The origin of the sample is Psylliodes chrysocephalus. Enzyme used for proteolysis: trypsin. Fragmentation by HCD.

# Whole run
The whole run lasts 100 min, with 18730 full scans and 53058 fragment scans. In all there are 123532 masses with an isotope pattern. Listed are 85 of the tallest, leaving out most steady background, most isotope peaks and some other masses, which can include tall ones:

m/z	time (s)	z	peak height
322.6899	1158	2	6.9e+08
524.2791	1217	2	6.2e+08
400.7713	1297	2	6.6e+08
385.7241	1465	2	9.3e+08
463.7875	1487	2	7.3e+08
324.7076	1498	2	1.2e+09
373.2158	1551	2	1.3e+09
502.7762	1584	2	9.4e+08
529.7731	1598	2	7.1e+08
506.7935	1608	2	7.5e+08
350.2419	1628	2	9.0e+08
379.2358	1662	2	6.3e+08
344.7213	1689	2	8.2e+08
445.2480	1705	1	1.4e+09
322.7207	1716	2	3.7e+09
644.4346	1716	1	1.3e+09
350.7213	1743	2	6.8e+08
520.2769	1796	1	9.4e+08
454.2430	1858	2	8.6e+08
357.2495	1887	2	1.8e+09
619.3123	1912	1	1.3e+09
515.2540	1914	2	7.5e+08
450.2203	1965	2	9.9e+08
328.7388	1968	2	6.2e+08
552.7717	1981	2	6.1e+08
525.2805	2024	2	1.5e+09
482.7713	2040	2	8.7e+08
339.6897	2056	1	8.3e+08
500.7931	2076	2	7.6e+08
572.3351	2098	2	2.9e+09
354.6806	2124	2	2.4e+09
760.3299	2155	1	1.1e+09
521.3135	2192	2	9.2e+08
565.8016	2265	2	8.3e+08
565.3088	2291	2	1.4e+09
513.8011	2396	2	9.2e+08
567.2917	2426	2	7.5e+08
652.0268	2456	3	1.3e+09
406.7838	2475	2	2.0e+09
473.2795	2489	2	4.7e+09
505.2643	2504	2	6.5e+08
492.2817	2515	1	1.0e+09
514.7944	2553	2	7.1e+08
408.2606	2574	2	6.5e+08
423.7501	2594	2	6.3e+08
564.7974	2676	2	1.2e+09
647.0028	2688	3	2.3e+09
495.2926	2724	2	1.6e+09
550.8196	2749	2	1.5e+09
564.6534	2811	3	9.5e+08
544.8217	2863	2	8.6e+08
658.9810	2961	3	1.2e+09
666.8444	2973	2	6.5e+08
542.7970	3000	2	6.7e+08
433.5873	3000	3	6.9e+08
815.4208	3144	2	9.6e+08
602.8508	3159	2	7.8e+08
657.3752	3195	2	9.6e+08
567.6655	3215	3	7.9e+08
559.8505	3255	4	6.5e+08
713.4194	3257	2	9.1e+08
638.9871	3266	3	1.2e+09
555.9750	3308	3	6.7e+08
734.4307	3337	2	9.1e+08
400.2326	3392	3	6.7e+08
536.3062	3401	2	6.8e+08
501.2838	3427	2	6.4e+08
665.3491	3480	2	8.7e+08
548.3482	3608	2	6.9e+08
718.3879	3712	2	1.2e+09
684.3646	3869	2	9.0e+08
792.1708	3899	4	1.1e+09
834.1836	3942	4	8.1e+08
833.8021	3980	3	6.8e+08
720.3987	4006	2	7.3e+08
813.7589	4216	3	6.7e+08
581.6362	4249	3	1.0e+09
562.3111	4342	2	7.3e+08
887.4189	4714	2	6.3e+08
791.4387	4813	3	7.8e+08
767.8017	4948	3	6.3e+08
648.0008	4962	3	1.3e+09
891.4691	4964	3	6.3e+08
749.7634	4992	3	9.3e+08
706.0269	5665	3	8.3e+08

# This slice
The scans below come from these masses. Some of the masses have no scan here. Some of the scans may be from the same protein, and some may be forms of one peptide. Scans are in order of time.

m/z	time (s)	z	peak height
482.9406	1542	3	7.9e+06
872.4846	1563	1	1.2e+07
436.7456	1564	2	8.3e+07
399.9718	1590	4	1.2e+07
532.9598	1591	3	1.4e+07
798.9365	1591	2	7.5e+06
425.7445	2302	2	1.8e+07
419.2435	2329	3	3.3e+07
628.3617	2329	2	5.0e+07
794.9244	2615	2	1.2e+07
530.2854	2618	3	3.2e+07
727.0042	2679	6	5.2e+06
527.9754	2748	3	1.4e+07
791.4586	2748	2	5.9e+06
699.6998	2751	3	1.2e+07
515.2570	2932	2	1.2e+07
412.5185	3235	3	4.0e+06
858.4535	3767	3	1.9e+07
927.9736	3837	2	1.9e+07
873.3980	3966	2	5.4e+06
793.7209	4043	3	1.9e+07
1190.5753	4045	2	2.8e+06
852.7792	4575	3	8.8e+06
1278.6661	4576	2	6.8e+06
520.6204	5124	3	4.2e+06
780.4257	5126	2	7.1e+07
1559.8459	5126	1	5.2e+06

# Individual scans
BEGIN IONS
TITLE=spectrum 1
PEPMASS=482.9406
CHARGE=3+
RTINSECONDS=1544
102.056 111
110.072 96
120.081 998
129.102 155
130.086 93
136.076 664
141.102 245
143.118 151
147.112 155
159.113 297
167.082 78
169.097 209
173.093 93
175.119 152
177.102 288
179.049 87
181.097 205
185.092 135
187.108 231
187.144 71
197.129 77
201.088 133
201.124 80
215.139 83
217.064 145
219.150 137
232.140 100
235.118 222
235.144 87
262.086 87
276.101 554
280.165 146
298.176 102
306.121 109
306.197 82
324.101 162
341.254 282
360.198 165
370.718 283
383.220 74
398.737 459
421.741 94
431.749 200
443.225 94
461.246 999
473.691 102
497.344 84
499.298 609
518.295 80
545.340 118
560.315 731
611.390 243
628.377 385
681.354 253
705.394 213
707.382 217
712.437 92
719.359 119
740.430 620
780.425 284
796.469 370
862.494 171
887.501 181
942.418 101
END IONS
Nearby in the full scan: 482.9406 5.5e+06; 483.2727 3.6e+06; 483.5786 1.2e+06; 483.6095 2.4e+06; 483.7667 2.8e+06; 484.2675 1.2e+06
Fragment annotation: no assignments
Best candidate: not identified

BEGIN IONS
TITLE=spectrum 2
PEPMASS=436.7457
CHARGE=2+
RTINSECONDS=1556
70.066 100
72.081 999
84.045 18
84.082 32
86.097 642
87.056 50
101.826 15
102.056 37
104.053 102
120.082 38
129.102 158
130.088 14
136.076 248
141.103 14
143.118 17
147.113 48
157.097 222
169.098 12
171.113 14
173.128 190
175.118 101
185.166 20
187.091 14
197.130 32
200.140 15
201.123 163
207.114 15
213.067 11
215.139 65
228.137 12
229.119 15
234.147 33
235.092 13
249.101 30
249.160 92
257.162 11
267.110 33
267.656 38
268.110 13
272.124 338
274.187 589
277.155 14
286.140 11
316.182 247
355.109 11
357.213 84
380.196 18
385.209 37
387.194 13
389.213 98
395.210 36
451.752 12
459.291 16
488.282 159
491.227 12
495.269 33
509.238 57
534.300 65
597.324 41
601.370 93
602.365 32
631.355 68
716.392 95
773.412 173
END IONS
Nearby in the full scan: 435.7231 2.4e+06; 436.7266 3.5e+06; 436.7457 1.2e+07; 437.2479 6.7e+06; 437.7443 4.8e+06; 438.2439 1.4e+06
Fragment annotation:
175.118: y1 +R
274.187: y2 +V
389.213: y3 +D
488.282: y4 +V
601.370: y5 +I
716.392: y6 +D
773.412: y7 +G
157.097: b2 +VG
272.124: b3 +D
385.209: b4 +I
257.162: y2-17
129.102: a2
357.213: a4
201.123: internal-DI-28
229.119: internal-DI
286.140: internal-GDI
72.081: immonium V
86.097: immonium L/I
Best candidate: VGDIVDVR
How sure: 99%
Protein: Large ribosomal subunit protein eL21 (PSYICH_LOCUS839, A0A9P0G1U1)

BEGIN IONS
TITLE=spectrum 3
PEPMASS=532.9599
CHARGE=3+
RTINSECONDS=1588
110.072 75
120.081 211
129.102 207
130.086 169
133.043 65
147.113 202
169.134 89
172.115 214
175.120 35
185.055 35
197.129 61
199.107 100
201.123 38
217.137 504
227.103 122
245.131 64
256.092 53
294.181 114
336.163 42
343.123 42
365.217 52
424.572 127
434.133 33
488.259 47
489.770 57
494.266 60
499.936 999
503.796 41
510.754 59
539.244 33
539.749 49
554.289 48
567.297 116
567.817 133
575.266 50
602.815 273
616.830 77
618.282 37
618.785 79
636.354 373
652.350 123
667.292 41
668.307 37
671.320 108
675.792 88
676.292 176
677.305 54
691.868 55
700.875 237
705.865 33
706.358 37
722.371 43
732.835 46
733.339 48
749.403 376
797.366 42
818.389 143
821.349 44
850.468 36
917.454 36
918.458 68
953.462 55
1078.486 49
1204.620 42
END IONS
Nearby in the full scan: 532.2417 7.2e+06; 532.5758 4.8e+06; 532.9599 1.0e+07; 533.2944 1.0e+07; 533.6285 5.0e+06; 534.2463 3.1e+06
Fragment annotation:
147.113: y1 +K
294.181: y2 +F
365.217: y3 +A
503.796: y8^2
636.354: y10^2 +HQ
424.572: y10^3
700.875: y11^2 +E
749.403: y12^2 +P
499.936: y12^3
197.129: b2 +VP
616.830: b10^2
652.350: b11^2 +A
129.102: y1-18
130.086: y1-17
691.868: y11-18^2
169.134: a2
110.072: immonium H
120.081: immonium F
Best candidate: VPEHQRPQFLAFK
How sure: 99%
Protein: ATP synthase subunit d, mitochondrial (PSYICH_LOCUS6147, A0A9P0CL57)

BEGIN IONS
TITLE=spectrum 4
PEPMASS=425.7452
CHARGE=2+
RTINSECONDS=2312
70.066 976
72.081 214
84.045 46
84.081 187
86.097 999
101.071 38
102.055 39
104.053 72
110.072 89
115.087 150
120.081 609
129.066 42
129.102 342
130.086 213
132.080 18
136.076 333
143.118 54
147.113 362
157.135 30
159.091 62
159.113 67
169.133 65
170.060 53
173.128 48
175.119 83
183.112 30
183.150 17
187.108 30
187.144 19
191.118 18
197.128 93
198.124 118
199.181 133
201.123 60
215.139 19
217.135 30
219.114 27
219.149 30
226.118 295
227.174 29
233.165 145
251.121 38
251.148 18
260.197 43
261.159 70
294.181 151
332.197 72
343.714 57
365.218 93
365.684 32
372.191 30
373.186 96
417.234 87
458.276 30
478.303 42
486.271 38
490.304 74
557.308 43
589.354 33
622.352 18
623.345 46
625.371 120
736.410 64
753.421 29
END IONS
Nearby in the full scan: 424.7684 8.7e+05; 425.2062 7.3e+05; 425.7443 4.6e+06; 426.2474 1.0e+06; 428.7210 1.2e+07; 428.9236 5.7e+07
Compared with scan 3, this peptide measures about 746.38 Da lighter. Shared peaks include that scan's y1, y2 and y3.
Fragment annotation:
147.113: y1 +K
294.181: y2 +F
365.218: y3 +A
478.303: y4 +L
625.371: y5 +F
226.118: b2 +PQ
373.186: b3 +F
486.271: b4 +L
557.308: b5 +A
129.102: y1-18
130.086: y1-17
198.124: a2
458.276: a4
417.234: precursor-17^2
191.118: internal-AF-28
219.114: internal-AF
233.165: internal-FL-28
261.159: internal-FL
332.197: internal-FLA
70.066: immonium P
84.045: immonium Q-17
84.081: immonium K-17
86.097: immonium L/I
101.071: immonium Q
120.081: immonium F
Best candidate: PQFLAFK
How sure: 99%
Protein: ATP synthase subunit d, mitochondrial (PSYICH_LOCUS6147, A0A9P0CL57)

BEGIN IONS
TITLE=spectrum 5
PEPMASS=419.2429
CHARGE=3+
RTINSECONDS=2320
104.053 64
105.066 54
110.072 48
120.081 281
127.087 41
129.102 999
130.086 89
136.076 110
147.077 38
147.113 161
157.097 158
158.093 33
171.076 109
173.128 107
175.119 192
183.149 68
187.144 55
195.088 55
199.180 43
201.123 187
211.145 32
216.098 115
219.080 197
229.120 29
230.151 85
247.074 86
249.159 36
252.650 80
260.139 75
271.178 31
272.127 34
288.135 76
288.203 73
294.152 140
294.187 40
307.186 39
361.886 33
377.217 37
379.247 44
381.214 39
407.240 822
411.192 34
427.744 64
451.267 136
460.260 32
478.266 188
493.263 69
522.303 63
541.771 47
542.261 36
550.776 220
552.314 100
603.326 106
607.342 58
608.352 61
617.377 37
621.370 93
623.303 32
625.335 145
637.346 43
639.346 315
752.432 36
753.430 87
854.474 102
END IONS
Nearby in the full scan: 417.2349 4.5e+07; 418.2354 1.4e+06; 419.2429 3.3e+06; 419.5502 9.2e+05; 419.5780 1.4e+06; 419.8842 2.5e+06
Fragment annotation:
175.119: y1 +R
288.203: y2 +L
451.267: y3 +Y
552.314: y4 +T
639.346: y5 +S
752.432: y6 +L
195.088: b2 +HG
407.240: b4 +VI
252.650: b5^2 +P
617.377: b6 +L
158.093: y1-17
271.178: y2-17
379.247: a4
110.072: immonium H
136.076: immonium Y
Best candidate: HGVIPLSTYLR
How sure: 99%
Protein: Large ribosomal subunit protein eL21 (PSYICH_LOCUS839, A0A9P0G1U1)
Likely co-fragmented peptide: GVDMTKFPSFK (3+, m/z 419.55): y1 147.113, b2 157.097, y3 381.214, y4 478.266, y5 625.335, y6 753.430, y7 854.474

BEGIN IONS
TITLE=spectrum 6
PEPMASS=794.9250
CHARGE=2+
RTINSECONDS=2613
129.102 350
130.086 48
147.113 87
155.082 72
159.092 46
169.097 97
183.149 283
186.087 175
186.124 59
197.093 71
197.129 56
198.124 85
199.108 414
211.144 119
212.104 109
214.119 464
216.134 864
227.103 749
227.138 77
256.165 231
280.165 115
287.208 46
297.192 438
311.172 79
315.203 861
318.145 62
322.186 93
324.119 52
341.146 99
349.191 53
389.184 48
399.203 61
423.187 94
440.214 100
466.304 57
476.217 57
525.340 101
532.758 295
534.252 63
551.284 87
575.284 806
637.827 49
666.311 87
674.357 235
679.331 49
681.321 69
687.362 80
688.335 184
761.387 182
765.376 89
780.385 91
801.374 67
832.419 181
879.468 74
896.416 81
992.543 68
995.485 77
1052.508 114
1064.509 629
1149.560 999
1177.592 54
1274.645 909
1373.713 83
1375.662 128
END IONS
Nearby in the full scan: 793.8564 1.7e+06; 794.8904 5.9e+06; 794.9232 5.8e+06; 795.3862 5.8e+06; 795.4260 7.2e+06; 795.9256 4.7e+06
Fragment annotation:
147.113: y1 +K
551.284: y4 +EFQ
666.311: y5 +D
765.376: y6 +V
896.416: y7 +M
1064.509: y9 +PA
532.758: y9^2
1177.592: y10 +L
1274.645: y11 +P
637.827: y11^2
1373.713: y12 +V
687.362: y12^2
216.134: b2 +SK
315.203: b3 +V
525.340: b5 +PL
129.102: y1-18
130.086: y1-17
534.252: y4-17
198.124: b2-18
199.108: b2-17
297.192: b3-18
287.208: a3
169.097: internal-PA
183.149: internal-PL-28
197.129: internal-VP
211.144: internal-PL
399.203: internal-PAMV
Best candidate: SKVPLPAMVDEFQK
How sure: 99%
Protein: ATP synthase subunit d, mitochondrial (PSYICH_LOCUS6147, A0A9P0CL57)

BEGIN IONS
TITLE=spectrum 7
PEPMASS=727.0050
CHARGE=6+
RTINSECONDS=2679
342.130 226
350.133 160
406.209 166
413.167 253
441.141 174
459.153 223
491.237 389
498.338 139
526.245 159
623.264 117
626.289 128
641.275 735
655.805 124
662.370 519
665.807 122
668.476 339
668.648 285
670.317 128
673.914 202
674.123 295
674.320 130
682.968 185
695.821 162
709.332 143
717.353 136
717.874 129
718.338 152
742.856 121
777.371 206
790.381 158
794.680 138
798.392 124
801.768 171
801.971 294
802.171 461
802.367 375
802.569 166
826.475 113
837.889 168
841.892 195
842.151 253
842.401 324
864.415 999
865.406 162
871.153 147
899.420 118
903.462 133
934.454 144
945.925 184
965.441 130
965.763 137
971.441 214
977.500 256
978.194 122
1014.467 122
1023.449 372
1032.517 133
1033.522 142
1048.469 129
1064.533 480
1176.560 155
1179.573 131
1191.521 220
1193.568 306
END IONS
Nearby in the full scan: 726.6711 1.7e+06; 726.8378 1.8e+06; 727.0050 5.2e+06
Fragment annotation:
491.237: y4
1048.469: y9
655.805: y11^2 +YV
1023.449: y17^2
971.441: y24^3
350.133: b3 +DAY
Best candidate: DAYPEDAIDPINKPTFWPHTPEEQHDYVDKDAQPTHH as its M+3 isotope
How sure: 55%
Protein: ATP synthase subunit d, mitochondrial (PSYICH_LOCUS6147, A0A9P0CL57), if the peptide is right

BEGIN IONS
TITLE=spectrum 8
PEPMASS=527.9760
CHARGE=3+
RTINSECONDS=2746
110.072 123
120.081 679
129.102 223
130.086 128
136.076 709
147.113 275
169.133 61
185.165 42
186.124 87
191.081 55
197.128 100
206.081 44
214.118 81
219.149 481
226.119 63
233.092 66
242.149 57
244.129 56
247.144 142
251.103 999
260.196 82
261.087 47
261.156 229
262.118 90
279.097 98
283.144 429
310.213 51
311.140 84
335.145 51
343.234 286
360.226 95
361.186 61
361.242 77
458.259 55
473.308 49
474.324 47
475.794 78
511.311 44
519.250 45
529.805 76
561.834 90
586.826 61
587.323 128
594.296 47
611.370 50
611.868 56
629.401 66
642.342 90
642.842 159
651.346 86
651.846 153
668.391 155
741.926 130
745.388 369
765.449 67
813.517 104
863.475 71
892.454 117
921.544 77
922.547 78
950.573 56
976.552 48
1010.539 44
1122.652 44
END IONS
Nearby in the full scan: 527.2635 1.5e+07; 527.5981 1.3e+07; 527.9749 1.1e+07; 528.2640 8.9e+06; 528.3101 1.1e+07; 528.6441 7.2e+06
Fragment annotation:
147.113: y1 +K
261.156: y2 +N
360.226: y3 +V
473.308: y4 +I
629.401: y6 +GV
813.517: y8 +AL
950.573: y9 +H
475.794: y9^2
511.311: y10^2 +A
1122.652: y11 +T
561.834: y11^2
611.370: y12^2 +V
668.391: y13^2 +N
741.926: y14^2 +F
247.144: b2 +VF
361.186: b3 +N
1010.539: b10
129.102: y1-18
130.086: y1-17
244.129: y2-17
219.149: a2
242.149: internal-ALG
110.072: immonium H
120.081: immonium F
611.868: y12^2 iso1
Best candidate: VFNVTAHALGVIVNK
How sure: 99%
Protein: Large ribosomal subunit protein eL21 (PSYICH_LOCUS839, A0A9P0G1U1)

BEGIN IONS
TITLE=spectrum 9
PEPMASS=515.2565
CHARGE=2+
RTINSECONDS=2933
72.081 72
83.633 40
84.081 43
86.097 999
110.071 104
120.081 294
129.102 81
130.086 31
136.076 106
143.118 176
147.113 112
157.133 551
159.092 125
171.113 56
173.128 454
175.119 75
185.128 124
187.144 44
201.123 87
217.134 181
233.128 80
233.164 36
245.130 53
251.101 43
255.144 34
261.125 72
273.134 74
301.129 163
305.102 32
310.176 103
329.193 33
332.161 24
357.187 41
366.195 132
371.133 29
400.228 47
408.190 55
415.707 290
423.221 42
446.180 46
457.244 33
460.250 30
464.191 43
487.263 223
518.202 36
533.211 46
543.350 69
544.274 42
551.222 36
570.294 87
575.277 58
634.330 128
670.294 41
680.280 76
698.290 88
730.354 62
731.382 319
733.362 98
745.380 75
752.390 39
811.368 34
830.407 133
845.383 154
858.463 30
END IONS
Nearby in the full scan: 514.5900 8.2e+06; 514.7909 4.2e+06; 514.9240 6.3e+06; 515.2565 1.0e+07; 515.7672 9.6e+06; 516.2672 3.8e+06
Fragment annotation:
147.113: y1 +K
310.176: y2 +Y
457.244: y3 +F
544.274: y4 +S
730.354: y5 +W
845.383: y6 +D
185.128: b2 +AI
129.102: y1-18
130.086: y1-17
157.133: a2
84.081: immonium K-17
86.097: immonium L/I
120.081: immonium F
136.076: immonium Y
159.092: immonium W
Best candidate: AIDWSFYK
How sure: 95%
Protein: ATP synthase subunit d, mitochondrial (PSYICH_LOCUS6147, A0A9P0CL57)

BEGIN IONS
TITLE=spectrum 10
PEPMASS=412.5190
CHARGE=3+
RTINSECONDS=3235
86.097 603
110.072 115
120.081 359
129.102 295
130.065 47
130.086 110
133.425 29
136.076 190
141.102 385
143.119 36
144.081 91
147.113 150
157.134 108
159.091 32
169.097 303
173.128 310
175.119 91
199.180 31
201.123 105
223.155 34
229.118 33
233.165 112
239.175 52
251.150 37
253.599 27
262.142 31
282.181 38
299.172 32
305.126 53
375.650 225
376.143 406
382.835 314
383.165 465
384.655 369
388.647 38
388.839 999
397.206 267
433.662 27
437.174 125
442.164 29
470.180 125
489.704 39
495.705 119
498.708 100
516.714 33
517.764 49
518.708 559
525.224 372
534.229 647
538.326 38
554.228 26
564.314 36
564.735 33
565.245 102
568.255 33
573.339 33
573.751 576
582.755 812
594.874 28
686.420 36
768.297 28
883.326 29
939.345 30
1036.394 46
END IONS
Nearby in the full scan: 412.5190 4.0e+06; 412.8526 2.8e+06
Fragment annotation: no assignments
Best candidate: not identified

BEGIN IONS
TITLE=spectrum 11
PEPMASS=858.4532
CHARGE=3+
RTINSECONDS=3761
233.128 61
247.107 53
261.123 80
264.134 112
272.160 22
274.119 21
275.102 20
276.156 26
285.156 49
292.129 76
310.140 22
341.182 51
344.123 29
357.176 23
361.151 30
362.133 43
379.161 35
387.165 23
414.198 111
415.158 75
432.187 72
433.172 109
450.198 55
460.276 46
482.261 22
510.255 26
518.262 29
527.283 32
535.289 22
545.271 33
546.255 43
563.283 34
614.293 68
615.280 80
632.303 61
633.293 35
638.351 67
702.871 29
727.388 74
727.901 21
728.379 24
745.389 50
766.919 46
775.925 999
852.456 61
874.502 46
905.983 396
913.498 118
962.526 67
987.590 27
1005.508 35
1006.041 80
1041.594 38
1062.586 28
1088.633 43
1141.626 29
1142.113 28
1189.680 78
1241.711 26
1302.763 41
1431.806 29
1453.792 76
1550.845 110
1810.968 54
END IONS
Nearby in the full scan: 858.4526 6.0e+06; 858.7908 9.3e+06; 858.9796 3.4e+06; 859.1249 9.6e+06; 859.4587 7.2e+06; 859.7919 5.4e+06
Fragment annotation:
276.156: y2 +EK
460.276: y4 +AL
913.498: y8
1041.594: y9 +K
1241.711: y11 +TV
1453.792: y13 +PD
1550.845: y14 +P
775.925: y14^2
1810.968: y16 +PY
905.983: y16^2
962.526: y17^2 +I
1006.041: y18^2 +S
1062.586: y19^2 +I
1141.626: y21^2 +SA
292.129: b2 +QY
379.161: b3 +S
450.198: b4 +A
563.283: b5 +I
766.919: y14-18^2
274.119: b2-18
275.102: b2-17
361.151: b3-18
362.133: b3-17
432.187: b4-18
433.172: b4-17
545.271: b5-18
546.255: b5-17
632.303: b6-18
633.293: b6-17
745.389: b7-18
1005.508: b9-18
264.134: a2
535.289: a5
852.456: precursor-18^3
233.128: internal-PY-28
261.123: internal-PY
272.160: internal-SAI
310.140: internal-PPD
357.176: internal-QLD
510.255: internal-PPDTV
638.351: internal-PPDTVK
Best candidate: QYSAISIPYPPDTVKPQLDALEK
How sure: 99%
Protein: ATP synthase subunit d, mitochondrial (PSYICH_LOCUS6147, A0A9P0CL57)

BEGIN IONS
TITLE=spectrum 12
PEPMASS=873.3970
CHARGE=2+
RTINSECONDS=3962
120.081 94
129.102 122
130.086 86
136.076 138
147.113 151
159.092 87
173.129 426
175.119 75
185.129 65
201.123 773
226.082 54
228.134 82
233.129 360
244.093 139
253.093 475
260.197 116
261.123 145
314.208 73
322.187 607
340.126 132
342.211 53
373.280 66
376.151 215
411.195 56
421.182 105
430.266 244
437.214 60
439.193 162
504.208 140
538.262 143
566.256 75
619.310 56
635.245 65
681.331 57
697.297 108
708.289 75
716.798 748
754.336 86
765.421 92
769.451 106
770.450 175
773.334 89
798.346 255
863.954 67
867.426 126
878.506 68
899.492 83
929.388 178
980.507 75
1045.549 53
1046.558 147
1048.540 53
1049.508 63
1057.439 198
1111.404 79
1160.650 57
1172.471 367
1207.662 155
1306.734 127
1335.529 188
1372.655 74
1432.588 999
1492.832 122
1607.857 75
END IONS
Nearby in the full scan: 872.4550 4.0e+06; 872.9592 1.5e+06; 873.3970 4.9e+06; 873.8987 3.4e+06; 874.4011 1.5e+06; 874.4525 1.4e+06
Fragment annotation:
175.119: y1 +R
322.187: y2 +F
437.214: y3 +D
566.256: y4 +E
697.297: y5 +M
798.346: y6 +T
929.388: y7 +M
1057.439: y8 +Q
1172.471: y9 +D
1335.529: y10 +Y
1432.588: y11 +P
716.798: y11^2
773.334: y12^2 +I
201.123: b2 +SL
314.208: b3 +I
708.289: y11-17^2
173.129: a2
233.129: internal-PY-28
244.093: internal-DQ
261.123: internal-PY
376.151: internal-PYD
504.208: internal-PYDQ
635.245: internal-PYDQM
120.081: immonium F
136.076: immonium Y
Best candidate: SLIPYDQMTMEDFR
How sure: 99%
Protein: ATP synthase subunit d, mitochondrial (PSYICH_LOCUS6147, A0A9P0CL57)

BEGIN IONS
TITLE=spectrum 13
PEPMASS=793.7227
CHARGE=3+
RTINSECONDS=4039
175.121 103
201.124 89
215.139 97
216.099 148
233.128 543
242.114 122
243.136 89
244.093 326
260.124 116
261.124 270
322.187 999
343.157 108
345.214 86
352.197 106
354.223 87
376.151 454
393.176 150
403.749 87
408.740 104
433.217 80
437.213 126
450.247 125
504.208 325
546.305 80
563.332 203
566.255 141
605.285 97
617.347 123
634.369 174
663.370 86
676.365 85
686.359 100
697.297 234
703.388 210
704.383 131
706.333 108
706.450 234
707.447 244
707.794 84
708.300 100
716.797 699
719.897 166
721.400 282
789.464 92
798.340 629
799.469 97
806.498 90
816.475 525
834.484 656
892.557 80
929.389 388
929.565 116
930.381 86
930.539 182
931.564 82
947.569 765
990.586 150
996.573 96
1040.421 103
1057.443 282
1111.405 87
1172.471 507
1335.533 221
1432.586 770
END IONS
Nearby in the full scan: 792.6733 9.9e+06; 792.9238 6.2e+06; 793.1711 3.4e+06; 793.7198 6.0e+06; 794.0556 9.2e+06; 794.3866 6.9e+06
Against scan 12, this peptide measures about 633.37 Da heavier. Recurring here: that scan's y5, y6, y7, y8, y9, y10, y11 and y11^2. Shifted by that mass: that scan's b2 to 834.484 (b8 here), b3 to 947.569 (b9 here).
Fragment annotation:
175.121: y1 +R
322.187: y2 +F
437.213: y3 +D
566.255: y4 +E
697.297: y5 +M
798.340: y6 +T
929.389: y7 +M
1057.443: y8 +Q
1172.471: y9 +D
1335.533: y10 +Y
1432.586: y11 +P
716.797: y11^2
450.247: b4
563.332: b5 +I
634.369: b6 +A
721.400: b7 +S
834.484: b8 +L
947.569: b9 +I
1040.421: y8-17
707.794: y11-18^2
433.217: b4-17
546.305: b5-17
617.347: b6-17
703.388: b7-18
352.197: b7-18^2
816.475: b8-18
408.740: b8-18^2
929.565: b9-18
930.539: b9-17
201.124: internal-SL
216.099: internal-DQ-28
233.128: internal-PY-28
244.093: internal-DQ
261.124: internal-PY
376.151: internal-PYD
504.208: internal-PYDQ
708.300: y11-18^2 iso1
Best candidate: QLAHIASLIPYDQMTMEDFR
How sure: 99%
Protein: ATP synthase subunit d, mitochondrial (PSYICH_LOCUS6147, A0A9P0CL57)

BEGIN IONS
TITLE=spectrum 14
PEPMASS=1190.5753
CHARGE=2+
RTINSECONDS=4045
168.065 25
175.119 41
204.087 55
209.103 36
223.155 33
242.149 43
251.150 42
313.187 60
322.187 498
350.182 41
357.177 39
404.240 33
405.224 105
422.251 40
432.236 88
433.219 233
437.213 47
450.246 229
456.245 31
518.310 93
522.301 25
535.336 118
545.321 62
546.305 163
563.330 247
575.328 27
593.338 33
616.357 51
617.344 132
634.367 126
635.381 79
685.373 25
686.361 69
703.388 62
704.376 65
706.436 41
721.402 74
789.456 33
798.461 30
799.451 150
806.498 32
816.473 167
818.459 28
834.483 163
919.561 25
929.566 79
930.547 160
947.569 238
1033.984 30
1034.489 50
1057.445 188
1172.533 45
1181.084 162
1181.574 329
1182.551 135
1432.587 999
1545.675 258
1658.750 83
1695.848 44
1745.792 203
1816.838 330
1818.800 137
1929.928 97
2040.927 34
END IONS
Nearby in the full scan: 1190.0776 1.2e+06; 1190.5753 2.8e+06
Fragment annotation:
175.119: y1 +R
322.187: y2 +F
437.213: y3 +D
1057.445: y8
1432.587: y11 +PYD
1545.675: y12 +I
1658.750: y13 +L
1745.792: y14 +S
1816.838: y15 +A
1033.984: y17^2 +HI
242.149: b2 +QL
313.187: b3 +A
450.246: b4 +H
563.330: b5 +I
634.367: b6 +A
721.402: b7 +S
834.483: b8 +L
947.569: b9 +I
432.236: b4-18
433.219: b4-17
545.321: b5-18
546.305: b5-17
616.357: b6-18
617.344: b6-17
703.388: b7-18
704.376: b7-17
816.473: b8-18
929.566: b9-18
930.547: b9-17
2040.927: b18-17
422.251: a4
535.336: a5
1181.574: precursor-17^2
209.103: internal-AH
223.155: internal-HI-28
251.150: internal-HI
1034.489: y17^2 iso1
Best candidate: QLAHIASLIPYDQMTMEDFR as its M+1 isotope
How sure: 99%
Protein: ATP synthase subunit d, mitochondrial (PSYICH_LOCUS6147, A0A9P0CL57)

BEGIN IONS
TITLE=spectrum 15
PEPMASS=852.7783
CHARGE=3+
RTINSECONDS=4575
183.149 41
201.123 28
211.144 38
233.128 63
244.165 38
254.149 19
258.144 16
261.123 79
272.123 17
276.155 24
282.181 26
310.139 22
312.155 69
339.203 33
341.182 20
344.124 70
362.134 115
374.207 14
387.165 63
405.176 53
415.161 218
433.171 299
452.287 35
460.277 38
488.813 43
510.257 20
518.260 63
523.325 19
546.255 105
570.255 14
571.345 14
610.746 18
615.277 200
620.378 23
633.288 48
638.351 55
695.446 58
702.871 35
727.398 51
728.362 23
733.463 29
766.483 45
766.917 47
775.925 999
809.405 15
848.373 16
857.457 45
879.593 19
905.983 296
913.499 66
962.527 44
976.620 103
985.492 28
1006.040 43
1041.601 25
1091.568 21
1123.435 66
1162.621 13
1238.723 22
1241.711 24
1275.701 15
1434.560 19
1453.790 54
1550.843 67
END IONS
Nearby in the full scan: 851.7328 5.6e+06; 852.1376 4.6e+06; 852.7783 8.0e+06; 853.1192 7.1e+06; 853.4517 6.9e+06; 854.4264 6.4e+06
Against scan 11, the neutral mass is about 17.02 Da lighter. The peaks in common include that scan's y9, y11, y13, y14, y14^2, y16^2, y17^2 and y18^2. Shifted by that mass: scan 11's b3 to 362.134, b4 to 433.171, b5 to 546.255.
Fragment annotation:
276.155: y2 +EK
460.277: y4 +AL
913.499: y8
1041.601: y9 +K
1241.711: y11 +TV
1453.790: y13 +PD
727.398: y13^2
1550.843: y14 +P
775.925: y14^2
857.457: y15^2 +Y
905.983: y16^2 +P
962.527: y17^2 +I
1006.040: y18^2 +S
362.134: b3 +[-17.0265]-QYS
433.171: b4 +A
546.255: b5 +I
633.288: b6 +S
258.144: y2-18
766.917: y14-18^2
344.124: b3-18
415.161: b4-18
615.277: b6-18
728.362: b7-18
405.176: a4
518.260: a5
183.149: internal-IP-28
201.123: internal-IS
211.144: internal-IP
233.128: internal-PY-28
261.123: internal-PY
310.139: internal-PPD
339.203: internal-PQL
374.207: internal-IPY
510.257: internal-PPDTV
570.255: internal-PYPPD
638.351: internal-PPDTVK
Best candidate: [-17.0265]-QYSAISIPYPPDTVKPQLDALEK
How sure: 99%
Protein: ATP synthase subunit d, mitochondrial (PSYICH_LOCUS6147, A0A9P0CL57)

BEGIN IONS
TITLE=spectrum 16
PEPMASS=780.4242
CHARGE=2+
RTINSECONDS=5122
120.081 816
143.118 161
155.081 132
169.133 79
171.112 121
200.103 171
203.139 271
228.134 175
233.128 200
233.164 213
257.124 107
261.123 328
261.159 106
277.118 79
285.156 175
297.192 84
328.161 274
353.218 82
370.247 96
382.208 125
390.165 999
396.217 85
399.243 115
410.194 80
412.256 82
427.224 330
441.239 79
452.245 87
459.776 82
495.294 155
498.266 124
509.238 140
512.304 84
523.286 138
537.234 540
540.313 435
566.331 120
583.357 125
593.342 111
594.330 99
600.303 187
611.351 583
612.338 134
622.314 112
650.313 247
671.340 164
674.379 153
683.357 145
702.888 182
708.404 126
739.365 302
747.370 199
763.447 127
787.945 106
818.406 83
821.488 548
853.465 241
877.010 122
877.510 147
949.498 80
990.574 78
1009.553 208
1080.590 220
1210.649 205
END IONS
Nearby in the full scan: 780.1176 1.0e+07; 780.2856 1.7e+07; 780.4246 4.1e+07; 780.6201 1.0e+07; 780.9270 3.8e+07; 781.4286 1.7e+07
Fragment annotation:
203.139: y2 +IA
739.365: y6
949.498: y8 +PI
200.103: b3 +AGA
328.161: b4 +Q
540.313: b6 +VL
611.351: b7 +A
708.404: b8 +P
821.488: b9 +I
1210.649: b12 +PYE
523.286: b6-17
593.342: b7-18
594.330: b7-17
583.357: a7
257.124: internal-GAQ
390.165: internal-PYE
412.256: internal-AQVL
537.234: internal-PYEF
600.303: internal-PIPYE
650.313: internal-PYEFI
747.370: internal-PIPYEF
120.081: immonium F
Best candidate: AGAQVLAPIPYEFIA
How sure: 99%
Protein: Large ribosomal subunit protein eL21 (PSYICH_LOCUS839, A0A9P0G1U1)

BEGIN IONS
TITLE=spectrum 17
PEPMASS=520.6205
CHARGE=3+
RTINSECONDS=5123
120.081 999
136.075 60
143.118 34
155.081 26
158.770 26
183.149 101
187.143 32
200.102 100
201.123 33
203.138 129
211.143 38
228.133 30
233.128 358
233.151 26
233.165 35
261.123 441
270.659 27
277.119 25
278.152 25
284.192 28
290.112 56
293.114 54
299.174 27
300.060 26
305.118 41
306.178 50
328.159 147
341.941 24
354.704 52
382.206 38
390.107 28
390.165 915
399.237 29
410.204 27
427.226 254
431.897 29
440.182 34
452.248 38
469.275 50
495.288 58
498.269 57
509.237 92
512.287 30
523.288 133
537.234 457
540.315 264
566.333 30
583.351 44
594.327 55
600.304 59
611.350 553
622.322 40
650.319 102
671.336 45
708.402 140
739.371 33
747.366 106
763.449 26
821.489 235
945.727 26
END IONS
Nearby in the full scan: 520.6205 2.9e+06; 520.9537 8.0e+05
The same neutral mass as scan 16, in a different charge state and at about the same time. Shared peaks include that scan's b3, b4, b6, b7, b8, b9, y2 and y6.
Fragment annotation:
203.138: y2 +IA
739.371: y6
200.102: b3 +AGA
328.159: b4 +Q
427.226: b5 +V
540.315: b6 +L
611.350: b7 +A
708.402: b8 +P
821.489: b9 +I
410.204: b5-17
523.288: b6-17
594.327: b7-17
399.237: a5
583.351: a7
183.149: internal-PI-28
211.143: internal-PI
228.133: internal-QV
233.128: internal-PY-28
261.123: internal-PY
277.119: internal-EF
293.114: internal-YE
390.165: internal-PYE
440.182: internal-YEF
537.234: internal-PYEF
600.304: internal-PIPYE
650.319: internal-PYEFI
747.366: internal-PIPYEF
120.081: immonium F
136.075: immonium Y
Best candidate: AGAQVLAPIPYEFIA
How sure: 99%
Protein: Large ribosomal subunit protein eL21 (PSYICH_LOCUS839, A0A9P0G1U1)

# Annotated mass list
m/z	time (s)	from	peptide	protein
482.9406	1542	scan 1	unknown	-
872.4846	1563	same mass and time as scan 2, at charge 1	VGDIVDVR	Large ribosomal subunit protein eL21 (A0A9P0G1U1)
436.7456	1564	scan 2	VGDIVDVR	Large ribosomal subunit protein eL21 (A0A9P0G1U1)
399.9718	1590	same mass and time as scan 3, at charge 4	VPEHQRPQFLAFK	ATP synthase subunit d, mitochondrial (A0A9P0CL57)
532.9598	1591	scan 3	VPEHQRPQFLAFK	ATP synthase subunit d, mitochondrial (A0A9P0CL57)
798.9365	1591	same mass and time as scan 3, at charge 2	VPEHQRPQFLAFK	ATP synthase subunit d, mitochondrial (A0A9P0CL57)
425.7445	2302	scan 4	PQFLAFK	ATP synthase subunit d, mitochondrial (A0A9P0CL57)
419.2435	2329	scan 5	HGVIPLSTYLR	Large ribosomal subunit protein eL21 (A0A9P0G1U1)
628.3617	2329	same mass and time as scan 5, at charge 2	HGVIPLSTYLR	Large ribosomal subunit protein eL21 (A0A9P0G1U1)
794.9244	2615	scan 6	SKVPLPAMVDEFQK	ATP synthase subunit d, mitochondrial (A0A9P0CL57)
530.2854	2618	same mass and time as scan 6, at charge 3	SKVPLPAMVDEFQK	ATP synthase subunit d, mitochondrial (A0A9P0CL57)
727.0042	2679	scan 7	DAYPEDAIDPINKPTFWPHTPEEQHDYVDKDAQPTHH as its M+3 isotope (uncertain)	ATP synthase subunit d, mitochondrial (A0A9P0CL57), if the peptide is right
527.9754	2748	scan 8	VFNVTAHALGVIVNK	Large ribosomal subunit protein eL21 (A0A9P0G1U1)
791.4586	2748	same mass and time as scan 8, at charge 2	VFNVTAHALGVIVNK	Large ribosomal subunit protein eL21 (A0A9P0G1U1)
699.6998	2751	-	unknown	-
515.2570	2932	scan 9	AIDWSFYK	ATP synthase subunit d, mitochondrial (A0A9P0CL57)
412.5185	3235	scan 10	unknown	-
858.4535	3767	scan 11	QYSAISIPYPPDTVKPQLDALEK	ATP synthase subunit d, mitochondrial (A0A9P0CL57)
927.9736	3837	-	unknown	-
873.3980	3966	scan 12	SLIPYDQMTMEDFR	ATP synthase subunit d, mitochondrial (A0A9P0CL57)
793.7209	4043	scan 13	QLAHIASLIPYDQMTMEDFR	ATP synthase subunit d, mitochondrial (A0A9P0CL57)
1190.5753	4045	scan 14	QLAHIASLIPYDQMTMEDFR as its M+1 isotope	ATP synthase subunit d, mitochondrial (A0A9P0CL57)
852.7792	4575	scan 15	[-17.0265]-QYSAISIPYPPDTVKPQLDALEK	ATP synthase subunit d, mitochondrial (A0A9P0CL57)
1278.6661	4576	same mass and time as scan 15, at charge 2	[-17.0265]-QYSAISIPYPPDTVKPQLDALEK	ATP synthase subunit d, mitochondrial (A0A9P0CL57)
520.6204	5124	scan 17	AGAQVLAPIPYEFIA	Large ribosomal subunit protein eL21 (A0A9P0G1U1)
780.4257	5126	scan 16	AGAQVLAPIPYEFIA	Large ribosomal subunit protein eL21 (A0A9P0G1U1)
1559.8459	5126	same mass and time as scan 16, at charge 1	AGAQVLAPIPYEFIA	Large ribosomal subunit protein eL21 (A0A9P0G1U1)

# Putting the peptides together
- Scans 2, 5, 8, 16 and 17: 4 peptides of Large ribosomal subunit protein eL21 (PSYICH_LOCUS839, A0A9P0G1U1). These scans cover residues 22-32, 36-43, 64-78 and 145-159 of its 159 residues.
- Scans 3, 4, 6, 9, 11, 12, 13, 14 and 15: 7 peptides of ATP synthase subunit d, mitochondrial (PSYICH_LOCUS6147, A0A9P0CL57). These scans cover residues 20-32, 51-95 and 118-137 of its 174 residues. Scan 7 may belong here too.